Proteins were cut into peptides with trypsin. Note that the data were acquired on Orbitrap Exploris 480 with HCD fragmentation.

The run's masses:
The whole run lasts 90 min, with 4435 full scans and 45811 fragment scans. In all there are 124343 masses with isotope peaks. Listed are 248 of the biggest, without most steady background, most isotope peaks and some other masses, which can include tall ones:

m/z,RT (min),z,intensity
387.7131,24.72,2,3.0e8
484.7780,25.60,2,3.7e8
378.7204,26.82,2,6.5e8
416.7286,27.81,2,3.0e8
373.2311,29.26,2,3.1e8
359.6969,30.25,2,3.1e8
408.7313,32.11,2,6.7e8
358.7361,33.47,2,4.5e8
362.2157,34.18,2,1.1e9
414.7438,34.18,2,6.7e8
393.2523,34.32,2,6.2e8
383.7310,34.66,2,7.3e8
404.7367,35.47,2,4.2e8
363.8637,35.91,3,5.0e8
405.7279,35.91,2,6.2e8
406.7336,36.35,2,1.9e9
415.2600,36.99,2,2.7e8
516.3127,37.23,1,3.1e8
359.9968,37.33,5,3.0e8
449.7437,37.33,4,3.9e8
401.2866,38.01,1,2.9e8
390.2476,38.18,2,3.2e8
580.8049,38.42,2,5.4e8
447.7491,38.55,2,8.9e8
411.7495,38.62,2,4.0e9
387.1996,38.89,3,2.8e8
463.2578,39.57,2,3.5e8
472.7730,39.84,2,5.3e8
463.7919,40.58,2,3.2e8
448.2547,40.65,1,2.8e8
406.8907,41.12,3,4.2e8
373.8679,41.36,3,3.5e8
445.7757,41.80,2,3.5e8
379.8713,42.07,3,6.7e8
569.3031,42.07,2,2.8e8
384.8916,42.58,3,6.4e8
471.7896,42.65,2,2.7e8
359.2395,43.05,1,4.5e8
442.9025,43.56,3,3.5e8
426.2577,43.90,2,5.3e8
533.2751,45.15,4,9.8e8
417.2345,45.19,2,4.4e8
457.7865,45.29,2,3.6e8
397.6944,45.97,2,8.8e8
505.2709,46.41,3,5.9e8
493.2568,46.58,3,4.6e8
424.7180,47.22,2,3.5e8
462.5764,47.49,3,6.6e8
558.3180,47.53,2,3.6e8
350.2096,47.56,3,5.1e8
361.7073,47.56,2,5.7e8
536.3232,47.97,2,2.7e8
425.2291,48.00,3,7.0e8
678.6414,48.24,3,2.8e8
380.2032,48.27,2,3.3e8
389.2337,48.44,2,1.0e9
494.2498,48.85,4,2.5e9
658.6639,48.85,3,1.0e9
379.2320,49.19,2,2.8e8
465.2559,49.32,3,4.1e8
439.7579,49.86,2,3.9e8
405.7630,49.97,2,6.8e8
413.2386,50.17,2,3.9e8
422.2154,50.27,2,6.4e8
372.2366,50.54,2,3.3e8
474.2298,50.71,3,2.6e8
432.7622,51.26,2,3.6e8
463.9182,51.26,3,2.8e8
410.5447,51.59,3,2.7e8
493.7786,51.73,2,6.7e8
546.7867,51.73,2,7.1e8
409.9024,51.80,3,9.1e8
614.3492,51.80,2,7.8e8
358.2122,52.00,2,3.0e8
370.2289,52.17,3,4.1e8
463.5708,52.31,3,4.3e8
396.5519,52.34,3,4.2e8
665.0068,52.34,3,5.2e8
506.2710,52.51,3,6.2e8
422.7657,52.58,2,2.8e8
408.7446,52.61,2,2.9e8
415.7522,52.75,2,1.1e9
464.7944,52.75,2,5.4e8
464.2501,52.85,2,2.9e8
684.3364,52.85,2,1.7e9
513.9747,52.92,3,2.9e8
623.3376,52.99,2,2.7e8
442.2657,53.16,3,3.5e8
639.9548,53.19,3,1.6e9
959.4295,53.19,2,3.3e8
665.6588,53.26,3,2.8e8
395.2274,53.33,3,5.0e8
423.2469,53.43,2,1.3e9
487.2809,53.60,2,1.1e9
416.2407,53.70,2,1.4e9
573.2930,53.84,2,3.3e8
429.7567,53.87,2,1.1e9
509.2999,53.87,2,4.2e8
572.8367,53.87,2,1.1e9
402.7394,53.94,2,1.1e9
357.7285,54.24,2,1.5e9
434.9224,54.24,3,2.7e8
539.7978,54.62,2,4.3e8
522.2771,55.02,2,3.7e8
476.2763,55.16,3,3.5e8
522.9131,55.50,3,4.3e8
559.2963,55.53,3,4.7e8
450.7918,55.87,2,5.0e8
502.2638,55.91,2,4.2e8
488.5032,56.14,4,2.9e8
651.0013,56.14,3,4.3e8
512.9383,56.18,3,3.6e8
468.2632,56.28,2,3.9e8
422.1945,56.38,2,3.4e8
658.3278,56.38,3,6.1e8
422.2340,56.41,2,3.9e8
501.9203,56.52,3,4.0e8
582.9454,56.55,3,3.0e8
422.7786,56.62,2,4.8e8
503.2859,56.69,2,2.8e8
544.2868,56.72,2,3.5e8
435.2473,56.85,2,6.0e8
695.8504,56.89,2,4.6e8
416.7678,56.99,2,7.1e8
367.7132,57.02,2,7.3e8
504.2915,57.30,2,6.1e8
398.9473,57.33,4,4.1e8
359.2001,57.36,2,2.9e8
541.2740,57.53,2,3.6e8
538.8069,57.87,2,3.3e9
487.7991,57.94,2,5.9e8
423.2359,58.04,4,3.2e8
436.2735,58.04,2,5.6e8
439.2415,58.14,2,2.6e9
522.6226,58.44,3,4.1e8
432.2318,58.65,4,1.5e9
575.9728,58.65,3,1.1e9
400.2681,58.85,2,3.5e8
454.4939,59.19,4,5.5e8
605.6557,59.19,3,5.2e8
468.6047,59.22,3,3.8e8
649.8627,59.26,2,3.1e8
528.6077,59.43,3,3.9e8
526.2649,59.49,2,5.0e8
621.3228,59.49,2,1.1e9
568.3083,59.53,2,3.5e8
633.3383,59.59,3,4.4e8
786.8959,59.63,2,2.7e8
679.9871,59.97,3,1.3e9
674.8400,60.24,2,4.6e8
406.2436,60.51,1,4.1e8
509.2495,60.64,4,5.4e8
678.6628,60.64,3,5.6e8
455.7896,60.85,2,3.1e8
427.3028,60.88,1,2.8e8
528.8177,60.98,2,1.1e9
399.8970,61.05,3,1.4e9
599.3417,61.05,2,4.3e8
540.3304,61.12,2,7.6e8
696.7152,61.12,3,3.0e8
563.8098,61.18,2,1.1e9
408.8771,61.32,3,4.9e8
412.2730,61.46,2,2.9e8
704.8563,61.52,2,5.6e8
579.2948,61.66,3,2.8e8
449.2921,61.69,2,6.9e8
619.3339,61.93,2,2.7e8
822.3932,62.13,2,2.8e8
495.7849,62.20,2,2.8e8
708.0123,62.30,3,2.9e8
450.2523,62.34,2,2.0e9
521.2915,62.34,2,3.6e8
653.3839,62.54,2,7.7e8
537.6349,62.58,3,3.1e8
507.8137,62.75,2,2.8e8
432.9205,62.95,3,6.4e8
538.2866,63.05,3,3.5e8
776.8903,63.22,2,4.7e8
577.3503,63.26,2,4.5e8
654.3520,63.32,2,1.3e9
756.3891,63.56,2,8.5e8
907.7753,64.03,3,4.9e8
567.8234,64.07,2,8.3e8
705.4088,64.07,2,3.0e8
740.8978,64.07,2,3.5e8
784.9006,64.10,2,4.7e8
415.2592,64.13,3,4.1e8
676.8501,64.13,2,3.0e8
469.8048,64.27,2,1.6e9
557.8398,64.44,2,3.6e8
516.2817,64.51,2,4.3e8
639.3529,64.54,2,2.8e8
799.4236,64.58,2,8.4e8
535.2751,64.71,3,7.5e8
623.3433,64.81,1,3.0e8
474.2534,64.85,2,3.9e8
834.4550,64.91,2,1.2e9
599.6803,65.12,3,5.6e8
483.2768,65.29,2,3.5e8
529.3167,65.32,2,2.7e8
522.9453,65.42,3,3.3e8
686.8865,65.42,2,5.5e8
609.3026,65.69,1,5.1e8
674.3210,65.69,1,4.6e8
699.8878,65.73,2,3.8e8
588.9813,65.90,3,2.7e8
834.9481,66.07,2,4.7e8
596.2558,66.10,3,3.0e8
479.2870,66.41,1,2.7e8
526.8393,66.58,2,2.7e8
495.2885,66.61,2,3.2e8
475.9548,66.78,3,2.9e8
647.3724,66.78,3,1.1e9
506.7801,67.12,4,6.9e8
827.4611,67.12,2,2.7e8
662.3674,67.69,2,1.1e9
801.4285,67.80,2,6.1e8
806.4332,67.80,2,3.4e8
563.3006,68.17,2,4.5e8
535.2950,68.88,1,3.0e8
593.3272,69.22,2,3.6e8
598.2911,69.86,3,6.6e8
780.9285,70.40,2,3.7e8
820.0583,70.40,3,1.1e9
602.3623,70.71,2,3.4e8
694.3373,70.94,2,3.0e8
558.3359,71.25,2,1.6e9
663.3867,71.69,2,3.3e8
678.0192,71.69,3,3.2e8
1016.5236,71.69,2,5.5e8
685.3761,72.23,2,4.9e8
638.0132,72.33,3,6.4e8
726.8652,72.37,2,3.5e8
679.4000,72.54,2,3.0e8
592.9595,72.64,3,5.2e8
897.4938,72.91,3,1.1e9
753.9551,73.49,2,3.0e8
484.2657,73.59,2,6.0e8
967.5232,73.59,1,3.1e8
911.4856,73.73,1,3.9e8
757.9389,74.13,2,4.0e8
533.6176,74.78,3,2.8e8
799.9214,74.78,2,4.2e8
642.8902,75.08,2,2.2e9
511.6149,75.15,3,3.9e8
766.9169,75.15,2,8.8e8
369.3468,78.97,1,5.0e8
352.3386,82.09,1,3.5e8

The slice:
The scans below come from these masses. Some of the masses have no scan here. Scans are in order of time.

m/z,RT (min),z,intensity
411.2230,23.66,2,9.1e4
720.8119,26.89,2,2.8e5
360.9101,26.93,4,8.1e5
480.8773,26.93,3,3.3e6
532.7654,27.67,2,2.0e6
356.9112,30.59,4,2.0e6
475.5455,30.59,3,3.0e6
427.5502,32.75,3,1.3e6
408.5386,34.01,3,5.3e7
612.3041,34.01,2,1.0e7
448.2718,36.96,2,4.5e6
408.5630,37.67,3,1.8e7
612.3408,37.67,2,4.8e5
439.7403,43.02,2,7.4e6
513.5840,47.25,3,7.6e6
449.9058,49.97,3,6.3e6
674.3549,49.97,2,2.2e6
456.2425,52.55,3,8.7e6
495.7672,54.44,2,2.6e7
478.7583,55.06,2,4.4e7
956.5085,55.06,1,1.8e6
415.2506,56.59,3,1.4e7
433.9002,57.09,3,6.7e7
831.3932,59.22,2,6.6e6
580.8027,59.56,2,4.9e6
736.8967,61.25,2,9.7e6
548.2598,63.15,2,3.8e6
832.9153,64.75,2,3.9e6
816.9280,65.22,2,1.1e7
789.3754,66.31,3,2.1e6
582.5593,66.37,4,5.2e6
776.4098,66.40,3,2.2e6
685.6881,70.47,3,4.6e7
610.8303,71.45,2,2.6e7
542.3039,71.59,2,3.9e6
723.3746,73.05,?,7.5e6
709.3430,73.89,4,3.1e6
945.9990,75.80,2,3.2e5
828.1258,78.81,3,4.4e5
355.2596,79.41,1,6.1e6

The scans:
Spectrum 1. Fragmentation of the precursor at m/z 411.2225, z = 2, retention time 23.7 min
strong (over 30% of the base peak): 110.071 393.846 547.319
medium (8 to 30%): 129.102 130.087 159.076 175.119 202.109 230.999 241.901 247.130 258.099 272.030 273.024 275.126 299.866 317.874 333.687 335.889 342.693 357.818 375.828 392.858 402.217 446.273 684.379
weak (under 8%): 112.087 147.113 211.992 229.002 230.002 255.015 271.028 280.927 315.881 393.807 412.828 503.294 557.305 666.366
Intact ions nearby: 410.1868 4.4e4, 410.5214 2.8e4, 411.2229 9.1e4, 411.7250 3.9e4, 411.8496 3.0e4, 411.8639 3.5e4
Call: HHTAVTR
Confidence: 70%
Other contenders: something else, 30%
Matched peaks: 110.071 [immonium H]; 547.319 [y5]; 275.126 [b2]; 684.379 [y6]; 333.687 [y6-H2O^2]; 342.693 [y6^2]; 175.119 [y1]; 402.217 [prec-H2O^2]; 446.273 [y4]; 247.130 [a2]; 112.087 [immonium R-NH3]; 666.366 [y6-H2O]

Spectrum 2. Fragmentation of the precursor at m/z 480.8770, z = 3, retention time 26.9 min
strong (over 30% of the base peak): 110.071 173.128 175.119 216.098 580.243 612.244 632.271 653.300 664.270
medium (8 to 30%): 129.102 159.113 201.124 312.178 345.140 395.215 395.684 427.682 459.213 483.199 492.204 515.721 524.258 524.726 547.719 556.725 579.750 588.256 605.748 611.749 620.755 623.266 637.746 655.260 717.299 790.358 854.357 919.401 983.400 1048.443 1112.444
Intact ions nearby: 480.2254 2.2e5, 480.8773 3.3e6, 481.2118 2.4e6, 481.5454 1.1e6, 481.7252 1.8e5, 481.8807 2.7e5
Call: LSQEEHEEM[+15.9949]HR
Confidence: 99%
Matched peaks: 664.270 [y10^2]; 632.271 [y10-CH4SO^2]; 612.244 [y9-NH3^2]; 173.128 [a2]; 175.119 [y1]; 110.071 [immonium H]; 653.300 [y5-CH4SO]; 216.098 [int(SQ)]; 427.682 [y6^2]; 717.299 [y5]; 790.358 [y6-CH4SO]; 611.749 [y9-H2O^2]; 854.357 [y6]; 395.684 [y6-CH4SO^2]; 201.124 [b2]; 588.256 [y4]; 556.725 [y8^2]; 1048.443 [y8-CH4SO]; 524.258 [y4-CH4SO]; 919.401 [y7-CH4SO]; 547.719 [y8-H2O^2]; 655.260 [y10-H2O^2]; 312.178 [y2]; 483.199 [b8-NH3^2]; 345.140 [int(SQE)]; 983.400 [y7]; 395.215 [y3-CH4SO]; 1112.444 [y8]; 524.726 [y8-CH4SO^2]; 492.204 [y7^2]; 620.755 [y9^2]; 459.213 [y3]

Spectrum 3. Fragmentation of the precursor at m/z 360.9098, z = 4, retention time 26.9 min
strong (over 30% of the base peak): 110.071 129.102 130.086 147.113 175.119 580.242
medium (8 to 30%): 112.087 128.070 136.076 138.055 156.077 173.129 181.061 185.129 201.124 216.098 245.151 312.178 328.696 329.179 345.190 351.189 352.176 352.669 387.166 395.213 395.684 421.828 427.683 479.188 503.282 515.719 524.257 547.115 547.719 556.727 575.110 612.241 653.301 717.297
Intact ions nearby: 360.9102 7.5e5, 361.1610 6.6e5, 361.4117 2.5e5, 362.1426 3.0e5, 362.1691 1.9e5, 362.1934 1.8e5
The same neutral mass as scan 2, at another charge and at about the same time. Recurring here: that scan's b2, y1, y2, y5, y6^2 and y8^2.
Call: LSQEEHEEM[+15.9949]HR
Confidence: 99%
Matched peaks: 110.071 [immonium H]; 175.119 [y1]; 395.684 [y6-CH4SO^2]; 612.241 [y9-NH3^2]; 427.683 [y6^2]; 653.301 [y5-CH4SO]; 547.719 [y8-H2O^2]; 312.178 [y2]; 717.297 [y5]; 524.257 [y4-CH4SO]; 112.087 [immonium R-NH3]; 329.179 [b3]; 395.213 [y3-CH4SO]; 173.129 [a2]; 556.727 [y8^2]; 201.124 [b2]

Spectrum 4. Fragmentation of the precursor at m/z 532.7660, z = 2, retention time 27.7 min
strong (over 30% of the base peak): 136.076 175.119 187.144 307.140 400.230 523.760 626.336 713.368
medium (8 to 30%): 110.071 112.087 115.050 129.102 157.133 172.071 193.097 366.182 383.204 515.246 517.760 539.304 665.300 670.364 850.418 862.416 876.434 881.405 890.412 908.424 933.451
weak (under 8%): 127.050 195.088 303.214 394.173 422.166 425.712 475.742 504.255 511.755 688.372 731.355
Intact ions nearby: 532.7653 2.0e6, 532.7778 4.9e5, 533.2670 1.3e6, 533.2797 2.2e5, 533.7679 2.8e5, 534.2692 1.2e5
Call: no confident match

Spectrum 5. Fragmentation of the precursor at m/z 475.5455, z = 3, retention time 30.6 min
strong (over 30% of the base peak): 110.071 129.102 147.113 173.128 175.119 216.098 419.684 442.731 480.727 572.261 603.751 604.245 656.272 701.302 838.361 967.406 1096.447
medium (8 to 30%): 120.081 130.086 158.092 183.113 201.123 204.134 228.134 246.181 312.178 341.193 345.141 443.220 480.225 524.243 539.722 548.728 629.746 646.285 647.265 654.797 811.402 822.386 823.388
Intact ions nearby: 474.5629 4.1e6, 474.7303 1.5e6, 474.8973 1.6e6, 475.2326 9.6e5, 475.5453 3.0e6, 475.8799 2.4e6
Relative to scan 2, this peptide measures about 15.99 Da lighter. Shared peaks include scan 2's b2, y1 and y2. Moved by the same mass, divided by the ion's charge: that scan's y3 to 443.220, y4 to 572.261, y5 to 701.302, y6 to 838.361, y6^2 to 419.684.
Call: LSQEEHEEMHR
Confidence: 99%
Matched peaks: 110.071 [immonium H]; 656.272 [y10^2]; 701.302 [y5]; 604.245 [y9-NH3^2]; 175.119 [y1]; 838.361 [y6]; 572.261 [y4]; 419.684 [y6^2]; 216.098 [int(SQ)]; 173.128 [a2]; 1096.447 [y8]; 967.406 [y7]; 603.751 [y9-H2O^2]; 443.220 [y3]; 183.113 [b2-H2O]; 539.722 [y8-H2O^2]; 548.728 [y8^2]; 312.178 [y2]; 647.265 [y10-H2O^2]; 201.123 [b2]; 345.141 [int(SQE)]; 158.092 [y1-NH3]

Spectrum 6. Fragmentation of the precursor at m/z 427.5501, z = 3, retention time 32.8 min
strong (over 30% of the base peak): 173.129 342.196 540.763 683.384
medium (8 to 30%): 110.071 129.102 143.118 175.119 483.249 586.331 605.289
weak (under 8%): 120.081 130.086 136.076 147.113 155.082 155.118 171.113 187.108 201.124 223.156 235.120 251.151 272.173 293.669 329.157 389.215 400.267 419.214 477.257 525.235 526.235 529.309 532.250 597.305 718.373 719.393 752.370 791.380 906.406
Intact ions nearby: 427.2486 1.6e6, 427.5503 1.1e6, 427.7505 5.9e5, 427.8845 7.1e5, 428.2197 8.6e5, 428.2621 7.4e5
Call: SIDGRPEVHDR
Confidence: 99%
Matched peaks: 540.763 [y9^2]; 173.129 [a2]; 110.071 [immonium H]; 175.119 [y1]; 483.249 [y8^2]; 752.370 [y6]; 532.250 [y9-NH3^2]; 201.124 [b2]; 329.157 [int(DGR)]; 597.305 [y10^2]

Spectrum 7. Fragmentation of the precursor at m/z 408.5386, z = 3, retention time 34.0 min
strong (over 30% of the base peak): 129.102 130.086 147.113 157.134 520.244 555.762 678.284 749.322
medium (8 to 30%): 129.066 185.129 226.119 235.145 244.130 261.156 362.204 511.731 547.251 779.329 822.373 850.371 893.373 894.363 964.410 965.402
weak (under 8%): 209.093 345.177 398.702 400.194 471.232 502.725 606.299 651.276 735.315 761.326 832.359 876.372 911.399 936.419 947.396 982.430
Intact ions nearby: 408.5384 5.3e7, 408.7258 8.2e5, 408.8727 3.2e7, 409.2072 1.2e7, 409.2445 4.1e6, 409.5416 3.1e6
Call: LAGADRYDTNK
Confidence: 99%
Matched peaks: 129.102 [y1-H2O]; 157.134 [a2]; 555.762 [y10^2]; 520.244 [y9^2]; 147.113 [y1]; 130.086 [y1-NH3]; 362.204 [y3]; 185.129 [b2]; 261.156 [y2]; 129.066 [int(AG)]; 547.251 [y10-NH3^2]; 511.731 [y9-NH3^2]; 244.130 [y2-NH3]; 398.702 [y6^2]; 345.177 [y3-NH3]; 400.194 [int(GADR)]

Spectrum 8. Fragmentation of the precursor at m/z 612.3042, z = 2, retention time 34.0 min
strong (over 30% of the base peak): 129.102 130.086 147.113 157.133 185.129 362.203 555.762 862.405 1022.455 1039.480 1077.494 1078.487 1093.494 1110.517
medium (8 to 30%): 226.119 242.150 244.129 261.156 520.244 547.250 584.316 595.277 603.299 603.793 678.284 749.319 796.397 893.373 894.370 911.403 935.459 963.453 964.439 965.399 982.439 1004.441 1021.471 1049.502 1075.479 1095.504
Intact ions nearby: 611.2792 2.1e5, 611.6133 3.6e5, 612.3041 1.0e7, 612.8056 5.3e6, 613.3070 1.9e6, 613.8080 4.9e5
Same neutral mass as scan 7, at another charge and at about the same time. Shared peaks include scan 7's b2, y1, y2, y3, y9^2 and y10^2.
Call: LAGADRYDTNK
Confidence: 99%
Matched peaks: 129.102 [y1-H2O]; 1039.480 [y9]; 157.133 [a2]; 862.405 [b8]; 1110.517 [y10]; 555.762 [y10^2]; 185.129 [b2]; 1022.455 [y9-NH3]; 147.113 [y1]; 1077.494 [b10]; 362.203 [y3]; 1093.494 [y10-NH3]; 130.086 [y1-NH3]; 261.156 [y2]; 520.244 [y9^2]; 963.453 [b9]; 603.793 [prec-NH3^2]; 242.150 [b3]; 244.129 [y2-NH3]; 1021.471 [y9-H2O]; 603.299 [prec-H2O^2]; 796.397 [y6]; 547.250 [y10-NH3^2]; 1049.502 [a10]; 584.316 [b6]; 935.459 [a9]

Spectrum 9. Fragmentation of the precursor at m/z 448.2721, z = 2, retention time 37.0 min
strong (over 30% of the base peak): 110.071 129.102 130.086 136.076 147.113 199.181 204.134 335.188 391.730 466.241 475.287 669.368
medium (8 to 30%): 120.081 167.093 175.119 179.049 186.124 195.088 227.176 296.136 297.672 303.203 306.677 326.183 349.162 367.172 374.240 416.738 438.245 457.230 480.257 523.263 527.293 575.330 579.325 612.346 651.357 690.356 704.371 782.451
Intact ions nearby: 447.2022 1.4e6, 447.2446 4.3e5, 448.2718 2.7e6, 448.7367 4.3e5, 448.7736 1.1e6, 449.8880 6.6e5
Call: LLGHTAVGK
Confidence: 99%
Matched peaks: 669.368 [y7]; 199.181 [a2]; 129.102 [y1-H2O]; 110.071 [immonium H]; 147.113 [y1]; 204.134 [y2]; 475.287 [y5]; 130.086 [y1-NH3]; 391.730 [y8^2]; 335.188 [y7^2]; 782.451 [y8]; 306.677 [y6^2]; 367.172 [int(GHTA)]; 195.088 [int(GH)]; 374.240 [y4]; 227.176 [b2]; 651.357 [y7-H2O]; 612.346 [y6]; 186.124 [y2-H2O]; 326.183 [y7-H2O^2]; 303.203 [y3]; 296.136 [int(GHT)]; 167.093 [int(GH-CO)]; 575.330 [b6-H2O]; 297.672 [y6-H2O^2]

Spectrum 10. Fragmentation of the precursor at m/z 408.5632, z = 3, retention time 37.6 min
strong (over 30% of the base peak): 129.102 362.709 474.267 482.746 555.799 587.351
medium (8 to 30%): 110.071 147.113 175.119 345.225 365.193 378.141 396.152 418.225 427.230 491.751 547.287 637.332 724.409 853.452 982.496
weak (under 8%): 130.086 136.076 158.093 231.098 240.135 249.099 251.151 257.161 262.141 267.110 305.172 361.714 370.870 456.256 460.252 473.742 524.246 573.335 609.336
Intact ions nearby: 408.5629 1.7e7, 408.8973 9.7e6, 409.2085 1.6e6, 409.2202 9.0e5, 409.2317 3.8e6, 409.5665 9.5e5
Call: LKEEHLEAVR
Confidence: 99%
Matched peaks: 474.267 [y4]; 555.799 [y9^2]; 587.351 [y5]; 362.709 [y6^2]; 482.746 [y8-H2O^2]; 345.225 [y3]; 175.119 [y1]; 724.409 [y6]; 110.071 [immonium H]; 853.452 [y7]; 491.751 [y8^2]; 982.496 [y8]; 378.141 [int(EEH-H2O)]; 396.152 [int(EEH)]; 637.332 [b5]; 427.230 [y7^2]; 547.287 [y9-NH3^2]; 418.225 [y7-H2O^2]; 524.246 [int(KEEH)]; 456.256 [y4-H2O]; 267.110 [int(EH)]; 370.870 [y9^3]; 249.099 [int(EH-H2O)]; 609.336 [a5]; 158.093 [y1-NH3]; 251.151 [int(HL)]; 257.161 [y2-NH3]

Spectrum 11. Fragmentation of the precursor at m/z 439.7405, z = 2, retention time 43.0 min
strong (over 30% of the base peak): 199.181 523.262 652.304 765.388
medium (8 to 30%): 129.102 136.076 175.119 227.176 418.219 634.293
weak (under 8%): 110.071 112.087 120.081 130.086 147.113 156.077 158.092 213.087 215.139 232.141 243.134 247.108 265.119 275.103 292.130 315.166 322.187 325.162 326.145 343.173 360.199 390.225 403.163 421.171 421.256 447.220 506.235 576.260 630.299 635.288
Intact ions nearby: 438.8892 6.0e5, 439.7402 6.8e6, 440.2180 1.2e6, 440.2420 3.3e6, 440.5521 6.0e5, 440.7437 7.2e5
Call: ILEYQGR
Confidence: 99%
Matched peaks: 652.304 [y5]; 765.388 [y6]; 199.181 [a2]; 523.262 [y4]; 227.176 [b2]; 634.293 [y5-H2O]; 175.119 [y1]; 136.076 [immonium Y]; 360.199 [y3]; 215.139 [int(LE-CO)]; 343.173 [y3-NH3]; 232.141 [y2]; 292.130 [int(YQ)]; 243.134 [int(LE)]; 158.092 [y1-NH3]; 506.235 [y4-NH3]; 403.163 [int(EYQ-H2O)]; 112.087 [immonium R-NH3]; 421.171 [int(EYQ)]

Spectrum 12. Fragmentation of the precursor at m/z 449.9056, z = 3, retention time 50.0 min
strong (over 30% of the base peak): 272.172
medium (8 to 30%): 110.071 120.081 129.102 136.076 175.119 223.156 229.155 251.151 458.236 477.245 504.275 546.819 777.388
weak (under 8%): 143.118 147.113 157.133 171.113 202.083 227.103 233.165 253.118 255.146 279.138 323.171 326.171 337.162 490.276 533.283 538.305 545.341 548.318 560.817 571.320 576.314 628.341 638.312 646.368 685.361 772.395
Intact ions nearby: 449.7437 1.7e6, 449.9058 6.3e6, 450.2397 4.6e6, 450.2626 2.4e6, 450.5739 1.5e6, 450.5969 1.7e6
Call: HLPEVSGGLADPR
Confidence: 99%
Matched peaks: 272.172 [y2]; 251.151 [b2]; 477.245 [b4]; 175.119 [y1]; 223.156 [a2]; 110.071 [immonium H]; 777.388 [b8]; 458.236 [y4]; 576.314 [b5]; 685.361 [y7]; 143.118 [int(GL-CO)]; 323.171 [b6-H2O^2]; 628.341 [y6]; 255.146 [y2-NH3]; 772.395 [y8]; 227.103 [int(PE)]; 202.083 [int(SGG)]; 326.171 [int(PEV)]; 171.113 [int(GL)]; 548.318 [a5]; 571.320 [y5]

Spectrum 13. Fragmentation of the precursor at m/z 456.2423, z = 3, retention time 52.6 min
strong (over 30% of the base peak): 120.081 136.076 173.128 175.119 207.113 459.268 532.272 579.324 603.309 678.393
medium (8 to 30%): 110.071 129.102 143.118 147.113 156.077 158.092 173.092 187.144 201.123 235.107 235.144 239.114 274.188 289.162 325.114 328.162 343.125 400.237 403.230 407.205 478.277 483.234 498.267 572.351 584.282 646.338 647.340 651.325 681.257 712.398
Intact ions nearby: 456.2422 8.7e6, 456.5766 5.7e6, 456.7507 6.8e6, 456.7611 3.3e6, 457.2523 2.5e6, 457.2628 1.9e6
Call: FPHTPALAEEVR
Confidence: 99%
Matched peaks: 603.309 [y5]; 532.272 [y4]; 120.081 [immonium F]; 175.119 [y1]; 403.230 [y3]; 274.188 [y2]; 110.071 [immonium H]; 651.325 [b6]; 407.205 [int(HTPA)]; 483.234 [b4]; 158.092 [y1-NH3]

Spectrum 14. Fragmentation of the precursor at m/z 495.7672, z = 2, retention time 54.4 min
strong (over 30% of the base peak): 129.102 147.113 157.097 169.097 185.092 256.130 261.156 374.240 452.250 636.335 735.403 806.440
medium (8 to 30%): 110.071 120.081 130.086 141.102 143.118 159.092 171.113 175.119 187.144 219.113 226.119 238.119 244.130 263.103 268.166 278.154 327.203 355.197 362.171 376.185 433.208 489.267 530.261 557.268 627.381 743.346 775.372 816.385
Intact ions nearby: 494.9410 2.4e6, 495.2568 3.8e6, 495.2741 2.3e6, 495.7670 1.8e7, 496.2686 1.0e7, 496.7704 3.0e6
Call: SPAVFDLNK
Confidence: 99%
Matched peaks: 157.097 [a2]; 806.440 [y7]; 185.092 [b2]; 636.335 [y5]; 256.130 [b3]; 735.403 [y6]; 129.102 [y1-H2O]; 261.156 [y2]; 452.250 [y8^2]; 169.097 [int(PA)]; 374.240 [y3]; 147.113 [y1]; 120.081 [immonium F]; 489.267 [y4]; 141.102 [int(PA-CO)]; 143.118 [int(AV-CO)]; 362.171 [int(VFD)]; 130.086 [y1-NH3]; 171.113 [int(AV)]; 244.130 [y2-NH3]; 268.166 [int(PAV)]; 238.119 [b3-H2O]; 433.208 [int(AVFD)]; 327.203 [a4]; 263.103 [int(FD)]; 530.261 [int(PAVFD)]; 376.185 [int(FDL)]; 355.197 [b4]

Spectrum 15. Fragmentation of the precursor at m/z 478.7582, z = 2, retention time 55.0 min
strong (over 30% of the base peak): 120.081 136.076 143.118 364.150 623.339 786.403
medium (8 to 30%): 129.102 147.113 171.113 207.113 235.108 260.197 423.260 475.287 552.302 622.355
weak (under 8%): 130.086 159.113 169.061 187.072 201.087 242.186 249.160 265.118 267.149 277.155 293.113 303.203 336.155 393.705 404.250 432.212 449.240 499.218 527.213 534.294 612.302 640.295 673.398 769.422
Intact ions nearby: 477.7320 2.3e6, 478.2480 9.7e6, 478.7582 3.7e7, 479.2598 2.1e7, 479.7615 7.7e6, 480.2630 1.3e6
Call: GLYAEYLK
Confidence: 99%
Matched peaks: 143.118 [a2]; 136.076 [immonium Y]; 623.339 [y5]; 364.150 [int(YAE)]; 786.403 [y6]; 147.113 [y1]; 171.113 [b2]; 423.260 [y3]; 552.302 [y4]; 260.197 [y2]; 129.102 [y1-H2O]; 235.108 [int(YA)]; 207.113 [int(YA-CO)]; 527.213 [int(YAEY)]; 130.086 [y1-NH3]; 249.160 [int(LY-CO)]; 534.294 [y4-H2O]; 293.113 [int(EY)]; 201.087 [int(AE)]; 277.155 [int(LY)]; 265.118 [int(EY-CO)]; 242.186 [y2-H2O]; 393.705 [y6^2]
Probably mixed in: EGFFATGVK (2+, m/z 478.25): 187.072 [b2]; 303.203 [y3]; 404.250 [y4]; 475.287 [y5]; 622.355 [y6]; 769.422 [y7]

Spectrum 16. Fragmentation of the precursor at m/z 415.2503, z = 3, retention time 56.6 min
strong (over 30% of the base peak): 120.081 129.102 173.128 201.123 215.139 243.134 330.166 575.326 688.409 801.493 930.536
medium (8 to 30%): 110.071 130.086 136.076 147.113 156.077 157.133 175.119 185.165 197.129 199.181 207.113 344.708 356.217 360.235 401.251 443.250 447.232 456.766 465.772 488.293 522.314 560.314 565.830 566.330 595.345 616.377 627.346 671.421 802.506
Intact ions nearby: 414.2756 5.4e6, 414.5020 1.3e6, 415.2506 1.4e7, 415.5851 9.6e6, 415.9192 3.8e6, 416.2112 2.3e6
Call: ISLEILSQGRK
Confidence: 75%
Other contenders: ISLELLSQGRK, 20%
Matched peaks for the first candidate: 173.128 [a2]; 575.326 [y5]; 688.409 [y6]; 201.123 [b2]; 801.493 [y7]; 330.166 [int(SLE)]; 930.536 [y8]; 243.134 [int(LE)]; 215.139 [int(LE-CO)]; 129.102 [y1-H2O]; 147.113 [y1]; 401.251 [y7^2]; 488.293 [y4]; 130.086 [y1-NH3]; 443.250 [b4]; 465.772 [y8^2]; 360.235 [y3]; 566.330 [y10^2 isotope]; 456.766 [y8-H2O^2]; 344.708 [y6^2]; 522.314 [y9^2]; 565.830 [y10^2]; 356.217 [int(LEI)]

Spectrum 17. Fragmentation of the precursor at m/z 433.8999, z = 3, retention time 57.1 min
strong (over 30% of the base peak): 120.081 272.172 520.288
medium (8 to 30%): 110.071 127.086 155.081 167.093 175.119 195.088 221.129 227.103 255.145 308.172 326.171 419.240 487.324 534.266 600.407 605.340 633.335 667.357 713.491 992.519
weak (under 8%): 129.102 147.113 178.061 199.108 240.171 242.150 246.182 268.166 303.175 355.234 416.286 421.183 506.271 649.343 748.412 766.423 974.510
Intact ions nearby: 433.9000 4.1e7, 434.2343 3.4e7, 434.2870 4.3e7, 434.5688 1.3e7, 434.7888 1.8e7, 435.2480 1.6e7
Call: IGHPEVFTFPR
Confidence: 99%
Matched peaks: 120.081 [immonium F]; 520.288 [y4]; 272.172 [y2]; 419.240 [y3]; 308.172 [b3]; 534.266 [b5]; 633.335 [b6]; 110.071 [immonium H]; 667.357 [y5]; 255.145 [y2-NH3]; 195.088 [int(GH)]; 175.119 [y1]; 992.519 [y8]; 605.340 [a6]; 227.103 [int(PE)]; 326.171 [int(PEV)]; 167.093 [int(GH-CO)]; 649.343 [y5-H2O]; 974.510 [y8-H2O]; 421.183 [int(GHPE)]; 199.108 [int(PE-CO)]; 748.412 [y6-H2O]; 506.271 [a5]; 766.423 [y6]
Probably mixed in: GPIIAGIVK (2+, m/z 434.29): 147.113 [y1]; 155.081 [b2]; 246.182 [y2]; 268.166 [b3]; 416.286 [y4]; 487.324 [y5]; 600.407 [y6]; 713.491 [y7]

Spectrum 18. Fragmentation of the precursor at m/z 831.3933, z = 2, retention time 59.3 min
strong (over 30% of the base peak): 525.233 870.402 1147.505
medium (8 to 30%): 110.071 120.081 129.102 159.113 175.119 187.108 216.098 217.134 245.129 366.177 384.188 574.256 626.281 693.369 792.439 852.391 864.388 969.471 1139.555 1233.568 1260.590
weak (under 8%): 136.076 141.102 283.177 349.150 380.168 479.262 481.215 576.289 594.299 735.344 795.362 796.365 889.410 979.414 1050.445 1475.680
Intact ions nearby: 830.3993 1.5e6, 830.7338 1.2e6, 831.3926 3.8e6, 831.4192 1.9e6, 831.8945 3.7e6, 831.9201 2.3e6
Call: SVGGTLPADEFYYSR
Confidence: 99%
Matched peaks: 1147.505 [y9]; 159.113 [a2]; 864.388 [y6]; 384.188 [b5-H2O]; 216.098 [int(GGT)]; 187.108 [b2]; 1260.590 [y10]; 120.081 [immonium F]; 175.119 [y1]; 574.256 [y9^2]; 136.076 [immonium Y]; 1475.680 [y13]; 1050.445 [y8]; 735.344 [y5]; 979.414 [y7]

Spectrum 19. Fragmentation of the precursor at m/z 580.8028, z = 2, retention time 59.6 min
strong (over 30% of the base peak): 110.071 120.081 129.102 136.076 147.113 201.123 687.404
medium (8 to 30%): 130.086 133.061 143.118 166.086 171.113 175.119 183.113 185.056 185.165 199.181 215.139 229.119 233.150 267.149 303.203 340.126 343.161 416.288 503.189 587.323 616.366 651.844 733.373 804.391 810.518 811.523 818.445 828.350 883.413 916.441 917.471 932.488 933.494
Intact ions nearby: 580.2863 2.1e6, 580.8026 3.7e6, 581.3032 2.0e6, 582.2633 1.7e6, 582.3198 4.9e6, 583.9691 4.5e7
Call: DLNMAAEIGVK
Confidence: 99%
Matched peaks: 201.123 [a2]; 129.102 [y1-H2O]; 687.404 [y7]; 147.113 [y1]; 229.119 [b2]; 616.366 [y6]; 130.086 [y1-NH3]; 343.161 [b3]; 933.494 [y9 isotope]; 932.488 [y9]; 818.445 [y8]; 303.203 [y3]; 416.288 [y4]

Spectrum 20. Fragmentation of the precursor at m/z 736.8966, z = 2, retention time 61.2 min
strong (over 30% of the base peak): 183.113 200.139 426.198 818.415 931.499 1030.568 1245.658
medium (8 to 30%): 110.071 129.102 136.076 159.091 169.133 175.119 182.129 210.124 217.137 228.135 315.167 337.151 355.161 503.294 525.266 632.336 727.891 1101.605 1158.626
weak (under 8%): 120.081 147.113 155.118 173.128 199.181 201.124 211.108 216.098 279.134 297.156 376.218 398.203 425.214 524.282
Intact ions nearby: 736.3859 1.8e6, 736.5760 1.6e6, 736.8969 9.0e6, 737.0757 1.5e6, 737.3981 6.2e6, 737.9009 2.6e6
Call: QVSGAVLWEQSIR
Confidence: 99%
Matched peaks: 1245.658 [y11]; 931.499 [y7]; 200.139 [a2]; 818.415 [y6]; 1030.568 [y8]; 183.113 [int(SI-H2O)]; 426.198 [b5-NH3]; 355.161 [b4-NH3]; 632.336 [y5]; 1158.626 [y10]; 727.891 [prec-H2O^2]; 228.135 [b2]; 503.294 [y4]; 175.119 [y1]; 210.124 [b2-H2O]; 1101.605 [y9]; 315.167 [b3]; 525.266 [b6-NH3]; 159.091 [immonium W]; 425.214 [b5-H2O]; 216.098 [int(QS)]; 297.156 [b3-H2O]; 201.124 [int(SI)]; 211.108 [b2-NH3]; 173.128 [int(SI-CO)]; 524.282 [b6-H2O]

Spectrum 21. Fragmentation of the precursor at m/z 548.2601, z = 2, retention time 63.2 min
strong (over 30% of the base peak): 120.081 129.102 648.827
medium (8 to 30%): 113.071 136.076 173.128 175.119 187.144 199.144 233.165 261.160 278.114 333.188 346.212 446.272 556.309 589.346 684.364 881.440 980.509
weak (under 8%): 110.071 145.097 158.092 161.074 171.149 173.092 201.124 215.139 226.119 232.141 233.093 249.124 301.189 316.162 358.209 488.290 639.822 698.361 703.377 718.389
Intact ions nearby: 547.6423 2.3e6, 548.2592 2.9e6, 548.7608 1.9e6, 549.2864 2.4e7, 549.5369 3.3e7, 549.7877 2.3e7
Call: DDFEGFPLR
Confidence: 75%
Other contenders: something else, 25%
Matched peaks: 120.081 [immonium F]; 175.119 [y1]; 589.346 [y5]; 718.389 [y6]; 158.092 [y1-NH3]

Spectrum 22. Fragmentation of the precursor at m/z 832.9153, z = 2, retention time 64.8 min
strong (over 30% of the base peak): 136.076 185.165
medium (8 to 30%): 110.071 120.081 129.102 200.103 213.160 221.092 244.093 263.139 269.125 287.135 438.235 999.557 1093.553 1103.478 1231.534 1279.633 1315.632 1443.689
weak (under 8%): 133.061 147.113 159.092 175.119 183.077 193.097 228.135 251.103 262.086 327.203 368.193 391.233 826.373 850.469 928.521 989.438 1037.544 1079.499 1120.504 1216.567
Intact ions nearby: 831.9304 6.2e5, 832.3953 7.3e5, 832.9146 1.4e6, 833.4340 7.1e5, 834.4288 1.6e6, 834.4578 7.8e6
Call: AQSVWNEVDVVAGYK
Confidence: 99%
Matched peaks: 136.076 [immonium Y]; 129.102 [y1-H2O]; 200.103 [b2]; 269.125 [b3-H2O]; 244.093 [int(NE)]; 1279.633 [y11]; 1093.553 [y10]; 287.135 [b3]; 438.235 [y4]; 221.092 [int(GY)]; 228.135 [int(VAG)]; 193.097 [int(GY-CO)]; 147.113 [y1]; 368.193 [b4-H2O]; 159.092 [immonium W]; 327.203 [int(VVAG)]; 183.077 [b2-NH3]; 850.469 [y8]

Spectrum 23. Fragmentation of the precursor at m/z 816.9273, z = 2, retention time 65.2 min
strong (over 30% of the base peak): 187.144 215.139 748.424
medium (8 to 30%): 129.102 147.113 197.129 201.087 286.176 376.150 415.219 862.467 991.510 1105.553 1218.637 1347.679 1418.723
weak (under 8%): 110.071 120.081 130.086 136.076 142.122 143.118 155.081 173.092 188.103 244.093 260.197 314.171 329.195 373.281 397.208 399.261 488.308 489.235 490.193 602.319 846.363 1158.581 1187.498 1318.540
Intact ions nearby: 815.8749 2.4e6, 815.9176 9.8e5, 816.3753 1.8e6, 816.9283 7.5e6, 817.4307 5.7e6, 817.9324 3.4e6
Call: TIAELNENPYDILK
Confidence: 99%
Matched peaks: 187.144 [a2]; 215.139 [b2]; 748.424 [y6]; 1105.553 [y9]; 1418.723 [y12]; 286.176 [b3]; 1218.637 [y10]; 862.467 [y7]; 201.087 [int(AE)]; 415.219 [b4]; 991.510 [y8]; 129.102 [y1-H2O]; 376.150 [int(PYD)]; 197.129 [b2-H2O]; 147.113 [y1]; 1347.679 [y11]; 260.197 [y2]; 489.235 [int(PYDI)]; 314.171 [int(IAE)]; 488.308 [y4]; 136.076 [immonium Y]; 397.208 [b4-H2O]; 373.281 [y3]; 173.092 [int(AE-CO)]; 490.193 [int(NPYD)]; 130.086 [y1-NH3]; 244.093 [int(NE)]; 602.319 [int(PYDIL)]

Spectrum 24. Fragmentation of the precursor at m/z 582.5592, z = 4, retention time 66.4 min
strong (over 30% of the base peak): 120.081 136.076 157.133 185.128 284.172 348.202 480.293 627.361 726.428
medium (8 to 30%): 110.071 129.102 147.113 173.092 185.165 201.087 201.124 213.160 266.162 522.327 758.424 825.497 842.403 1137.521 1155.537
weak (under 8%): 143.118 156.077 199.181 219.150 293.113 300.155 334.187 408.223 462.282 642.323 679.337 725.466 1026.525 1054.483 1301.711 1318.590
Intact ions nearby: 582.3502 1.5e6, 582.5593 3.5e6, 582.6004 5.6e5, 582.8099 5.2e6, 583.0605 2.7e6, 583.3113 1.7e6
Call: ALAEVLEHYPDTYVVFPVHK
Confidence: 90%
Matched peaks: 136.076 [immonium Y]; 157.133 [a2]; 480.293 [y4]; 726.428 [y6]; 627.361 [y5]; 120.081 [immonium F]; 185.128 [b2]; 284.172 [y2]; 110.071 [immonium H]; 201.087 [int(AE)]; 825.497 [y7]; 129.102 [y1-H2O]; 173.092 [int(AE-CO)]; 266.162 [y2-H2O]; 147.113 [y1]; 185.165 [int(VL-CO)]; 213.160 [int(VL)]; 300.155 [int(AEV)]; 334.187 [int(PVH)]; 462.282 [y4-H2O]; 1026.525 [b9]

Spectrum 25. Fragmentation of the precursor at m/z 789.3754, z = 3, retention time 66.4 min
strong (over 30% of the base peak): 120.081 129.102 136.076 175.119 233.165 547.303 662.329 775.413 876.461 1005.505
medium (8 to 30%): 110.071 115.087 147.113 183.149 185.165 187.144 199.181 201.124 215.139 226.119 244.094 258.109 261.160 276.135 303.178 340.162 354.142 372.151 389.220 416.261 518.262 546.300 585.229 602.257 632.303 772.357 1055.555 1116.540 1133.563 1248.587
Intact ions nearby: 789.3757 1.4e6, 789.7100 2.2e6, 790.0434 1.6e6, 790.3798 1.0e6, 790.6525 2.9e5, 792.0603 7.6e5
Call: IFQENPQNFDQETLDMIQR
Confidence: 99%
Matched peaks: 120.081 [immonium F]; 876.461 [y7]; 662.329 [y5]; 547.303 [y4]; 775.413 [y6]; 175.119 [y1]; 1005.505 [y8]; 233.165 [a2]; 226.119 [int(PQ)]; 632.303 [b5]; 602.257 [int(PQNFD)]; 1248.587 [y10]; 1133.563 [y9]; 340.162 [int(NPQ)]; 372.151 [int(QEN)]; 303.178 [y2]; 261.160 [b2]; 258.109 [int(QE)]; 416.261 [y3]; 389.220 [b3]; 1116.540 [y9-NH3]; 244.094 [int(EN)]; 276.135 [int(FQ)]; 215.139 [int(TL)]; 187.144 [int(TL-CO)]; 518.262 [b4]; 354.142 [int(QEN-H2O)]

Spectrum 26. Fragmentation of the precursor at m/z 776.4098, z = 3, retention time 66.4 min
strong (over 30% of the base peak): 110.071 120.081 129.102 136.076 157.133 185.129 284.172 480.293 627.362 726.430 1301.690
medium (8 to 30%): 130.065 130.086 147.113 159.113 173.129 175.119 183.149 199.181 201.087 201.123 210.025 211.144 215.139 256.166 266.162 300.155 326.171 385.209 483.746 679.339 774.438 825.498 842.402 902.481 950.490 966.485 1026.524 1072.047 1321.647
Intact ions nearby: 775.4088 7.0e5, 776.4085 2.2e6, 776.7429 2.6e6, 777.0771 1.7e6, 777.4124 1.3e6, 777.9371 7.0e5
Same neutral mass as scan 24, at another charge and at about the same time. The peaks in common include that scan's b2, b9, y1, y2, y4, y5, y6 and y7.
Call: ALAEVLEHYPDTYVVFPVHK
Confidence: 99%
Matched peaks: 157.133 [a2]; 136.076 [immonium Y]; 480.293 [y4]; 185.129 [b2]; 120.081 [immonium F]; 110.071 [immonium H]; 726.430 [y6]; 627.362 [y5]; 129.102 [y1-H2O]; 284.172 [y2]; 1301.690 [y11]; 147.113 [y1]; 825.498 [y7]; 1026.524 [b9]; 130.086 [y1-NH3]; 256.166 [b3]; 201.087 [int(AE)]; 266.162 [y2-H2O]; 300.155 [int(AEV)]; 385.209 [b4]; 1072.047 [y18^2]; 1321.647 [b12-H2O]

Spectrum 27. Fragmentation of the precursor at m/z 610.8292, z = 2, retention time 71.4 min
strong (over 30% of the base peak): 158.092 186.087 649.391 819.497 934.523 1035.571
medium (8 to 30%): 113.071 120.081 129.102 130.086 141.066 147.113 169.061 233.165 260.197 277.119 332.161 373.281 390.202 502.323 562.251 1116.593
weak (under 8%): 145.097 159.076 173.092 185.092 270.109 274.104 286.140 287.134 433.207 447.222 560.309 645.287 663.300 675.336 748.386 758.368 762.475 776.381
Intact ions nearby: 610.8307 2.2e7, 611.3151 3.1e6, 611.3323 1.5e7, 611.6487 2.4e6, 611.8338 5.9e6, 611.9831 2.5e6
Call: NATDGLFELLK
Confidence: 99%
Matched peaks: 158.092 [a2]; 1035.571 [y9]; 186.087 [b2]; 934.523 [y8]; 649.391 [y5]; 819.497 [y7]; 147.113 [y1]; 120.081 [immonium F]; 373.281 [y3]; 390.202 [int(LFE)]; 260.197 [y2]; 502.323 [y4]; 129.102 [y1-H2O]; 277.119 [int(FE)]; 130.086 [y1-NH3]; 169.061 [b2-NH3]; 270.109 [b3-NH3]; 762.475 [y6]; 286.140 [int(DGL)]; 447.222 [int(GLFE)]; 274.104 [int(TDG)]; 287.134 [b3]; 433.207 [int(DGLF)]; 173.092 [int(AT)]; 145.097 [int(AT-CO)]

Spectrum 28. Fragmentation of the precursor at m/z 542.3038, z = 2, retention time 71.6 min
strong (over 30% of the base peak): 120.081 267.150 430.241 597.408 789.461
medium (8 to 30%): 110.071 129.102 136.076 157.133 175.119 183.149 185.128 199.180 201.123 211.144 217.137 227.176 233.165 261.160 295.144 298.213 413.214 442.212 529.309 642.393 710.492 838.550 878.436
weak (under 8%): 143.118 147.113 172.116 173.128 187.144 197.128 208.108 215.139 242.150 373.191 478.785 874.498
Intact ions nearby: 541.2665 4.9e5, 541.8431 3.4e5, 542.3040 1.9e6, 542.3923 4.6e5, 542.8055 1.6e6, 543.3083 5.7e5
Call: FFFLVPTGR
Confidence: 99%
Matched peaks: 120.081 [immonium F]; 789.461 [y7]; 430.241 [y4]; 267.150 [a2]; 642.393 [y6]; 295.144 [b2]; 529.309 [y5]; 175.119 [y1]; 261.160 [int(FL)]; 442.212 [b3]; 413.214 [y4-NH3]; 233.165 [int(FL-CO)]; 197.128 [int(VP)]

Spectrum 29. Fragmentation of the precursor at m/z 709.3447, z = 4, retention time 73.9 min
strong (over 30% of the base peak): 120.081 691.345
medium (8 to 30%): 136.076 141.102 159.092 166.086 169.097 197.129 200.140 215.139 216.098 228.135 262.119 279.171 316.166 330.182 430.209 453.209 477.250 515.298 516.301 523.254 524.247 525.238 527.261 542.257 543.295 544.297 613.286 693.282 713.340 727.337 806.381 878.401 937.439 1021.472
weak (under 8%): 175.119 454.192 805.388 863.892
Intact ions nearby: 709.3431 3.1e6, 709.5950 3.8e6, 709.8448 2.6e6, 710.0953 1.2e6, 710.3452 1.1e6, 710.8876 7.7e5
Call: NTGLLFFPAFDWSLGDTHPEREER
Confidence: 90%
Matched peaks: 120.081 [immonium F]; 806.381 [y13^2]; 527.261 [y8^2]; 713.340 [y12^2]; 1021.472 [y17^2]; 316.166 [int(FPA)]; 613.286 [y10^2]; 159.092 [immonium W]; 937.439 [y15^2]; 216.098 [b2]; 863.892 [y14^2]; 175.119 [y1]

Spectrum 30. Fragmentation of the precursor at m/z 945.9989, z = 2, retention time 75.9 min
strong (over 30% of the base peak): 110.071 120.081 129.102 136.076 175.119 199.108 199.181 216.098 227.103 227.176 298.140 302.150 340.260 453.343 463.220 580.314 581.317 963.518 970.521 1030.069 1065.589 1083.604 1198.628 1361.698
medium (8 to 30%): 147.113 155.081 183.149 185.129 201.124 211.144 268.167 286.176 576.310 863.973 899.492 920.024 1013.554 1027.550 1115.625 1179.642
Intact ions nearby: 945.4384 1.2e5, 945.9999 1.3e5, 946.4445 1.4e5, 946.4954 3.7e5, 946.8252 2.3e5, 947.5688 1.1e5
Call: LATMLYDIPLEIDLDR
Confidence: 90%
Matched peaks: 970.521 [y8]; 136.076 [immonium Y]; 175.119 [y1]; 1361.698 [y11]; 1198.628 [y10]; 1065.589 [y9-H2O]; 1083.604 [y9]; 286.176 [b3]; 185.129 [b2]; 268.167 [b3-H2O]

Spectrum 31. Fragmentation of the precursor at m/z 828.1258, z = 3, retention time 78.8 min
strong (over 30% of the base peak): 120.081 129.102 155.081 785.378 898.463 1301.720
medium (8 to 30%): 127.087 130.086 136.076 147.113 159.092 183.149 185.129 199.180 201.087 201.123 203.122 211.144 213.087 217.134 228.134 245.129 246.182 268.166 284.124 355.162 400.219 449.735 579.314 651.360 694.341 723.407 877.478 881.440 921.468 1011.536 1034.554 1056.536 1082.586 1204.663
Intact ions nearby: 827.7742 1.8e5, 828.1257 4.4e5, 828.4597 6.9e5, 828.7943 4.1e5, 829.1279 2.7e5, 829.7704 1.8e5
Call: QGVQGISDLIAVPGLINLDFADVK
Confidence: 99%
Matched peaks: 1301.720 [y12]; 898.463 [b9]; 120.081 [immonium F]; 155.081 [int(PG)]; 785.378 [b8]; 129.102 [y1-H2O]; 651.360 [y12^2]; 268.166 [int(AVP)]; 921.468 [y8]; 147.113 [y1]; 1082.586 [b11]; 1034.554 [y9]; 246.182 [y2]; 1204.663 [y11]; 694.341 [y6]; 579.314 [y5]; 127.087 [int(PG-CO)]; 881.440 [b9-NH3]; 130.086 [y1-NH3]; 228.134 [int(VQ)]; 201.123 [int(IS)]; 185.129 [int(IA)]

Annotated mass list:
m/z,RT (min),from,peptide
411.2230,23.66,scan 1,HHTAVTR (uncertain)
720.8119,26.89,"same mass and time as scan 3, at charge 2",LSQEEHEEM[+15.9949]HR
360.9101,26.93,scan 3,LSQEEHEEM[+15.9949]HR
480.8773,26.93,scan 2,LSQEEHEEM[+15.9949]HR
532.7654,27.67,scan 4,no label
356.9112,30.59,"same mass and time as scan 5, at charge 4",LSQEEHEEMHR
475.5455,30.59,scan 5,LSQEEHEEMHR
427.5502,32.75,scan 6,SIDGRPEVHDR
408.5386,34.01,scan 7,LAGADRYDTNK
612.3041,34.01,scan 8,LAGADRYDTNK
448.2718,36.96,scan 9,LLGHTAVGK
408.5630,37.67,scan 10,LKEEHLEAVR
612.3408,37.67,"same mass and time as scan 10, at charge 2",LKEEHLEAVR
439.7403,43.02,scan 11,ILEYQGR
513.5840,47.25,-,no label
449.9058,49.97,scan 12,HLPEVSGGLADPR
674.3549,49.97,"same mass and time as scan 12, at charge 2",HLPEVSGGLADPR
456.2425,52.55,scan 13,FPHTPALAEEVR
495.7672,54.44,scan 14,SPAVFDLNK
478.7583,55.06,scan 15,GLYAEYLK
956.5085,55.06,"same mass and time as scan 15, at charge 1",GLYAEYLK
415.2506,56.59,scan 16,ISLEILSQGRK (I or L uncertain)
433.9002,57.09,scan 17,IGHPEVFTFPR
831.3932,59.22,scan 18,SVGGTLPADEFYYSR
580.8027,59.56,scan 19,DLNMAAEIGVK
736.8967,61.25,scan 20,QVSGAVLWEQSIR
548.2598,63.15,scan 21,DDFEGFPLR (uncertain)
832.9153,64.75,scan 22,AQSVWNEVDVVAGYK
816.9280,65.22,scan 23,TIAELNENPYDILK
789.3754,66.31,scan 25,IFQENPQNFDQETLDMIQR
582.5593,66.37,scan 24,ALAEVLEHYPDTYVVFPVHK
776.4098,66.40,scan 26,ALAEVLEHYPDTYVVFPVHK
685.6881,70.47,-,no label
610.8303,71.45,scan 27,NATDGLFELLK
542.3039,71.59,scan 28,FFFLVPTGR
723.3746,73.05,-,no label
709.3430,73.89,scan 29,NTGLLFFPAFDWSLGDTHPEREER
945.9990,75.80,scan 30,LATMLYDIPLEIDLDR
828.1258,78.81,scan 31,QGVQGISDLIAVPGLINLDFADVK
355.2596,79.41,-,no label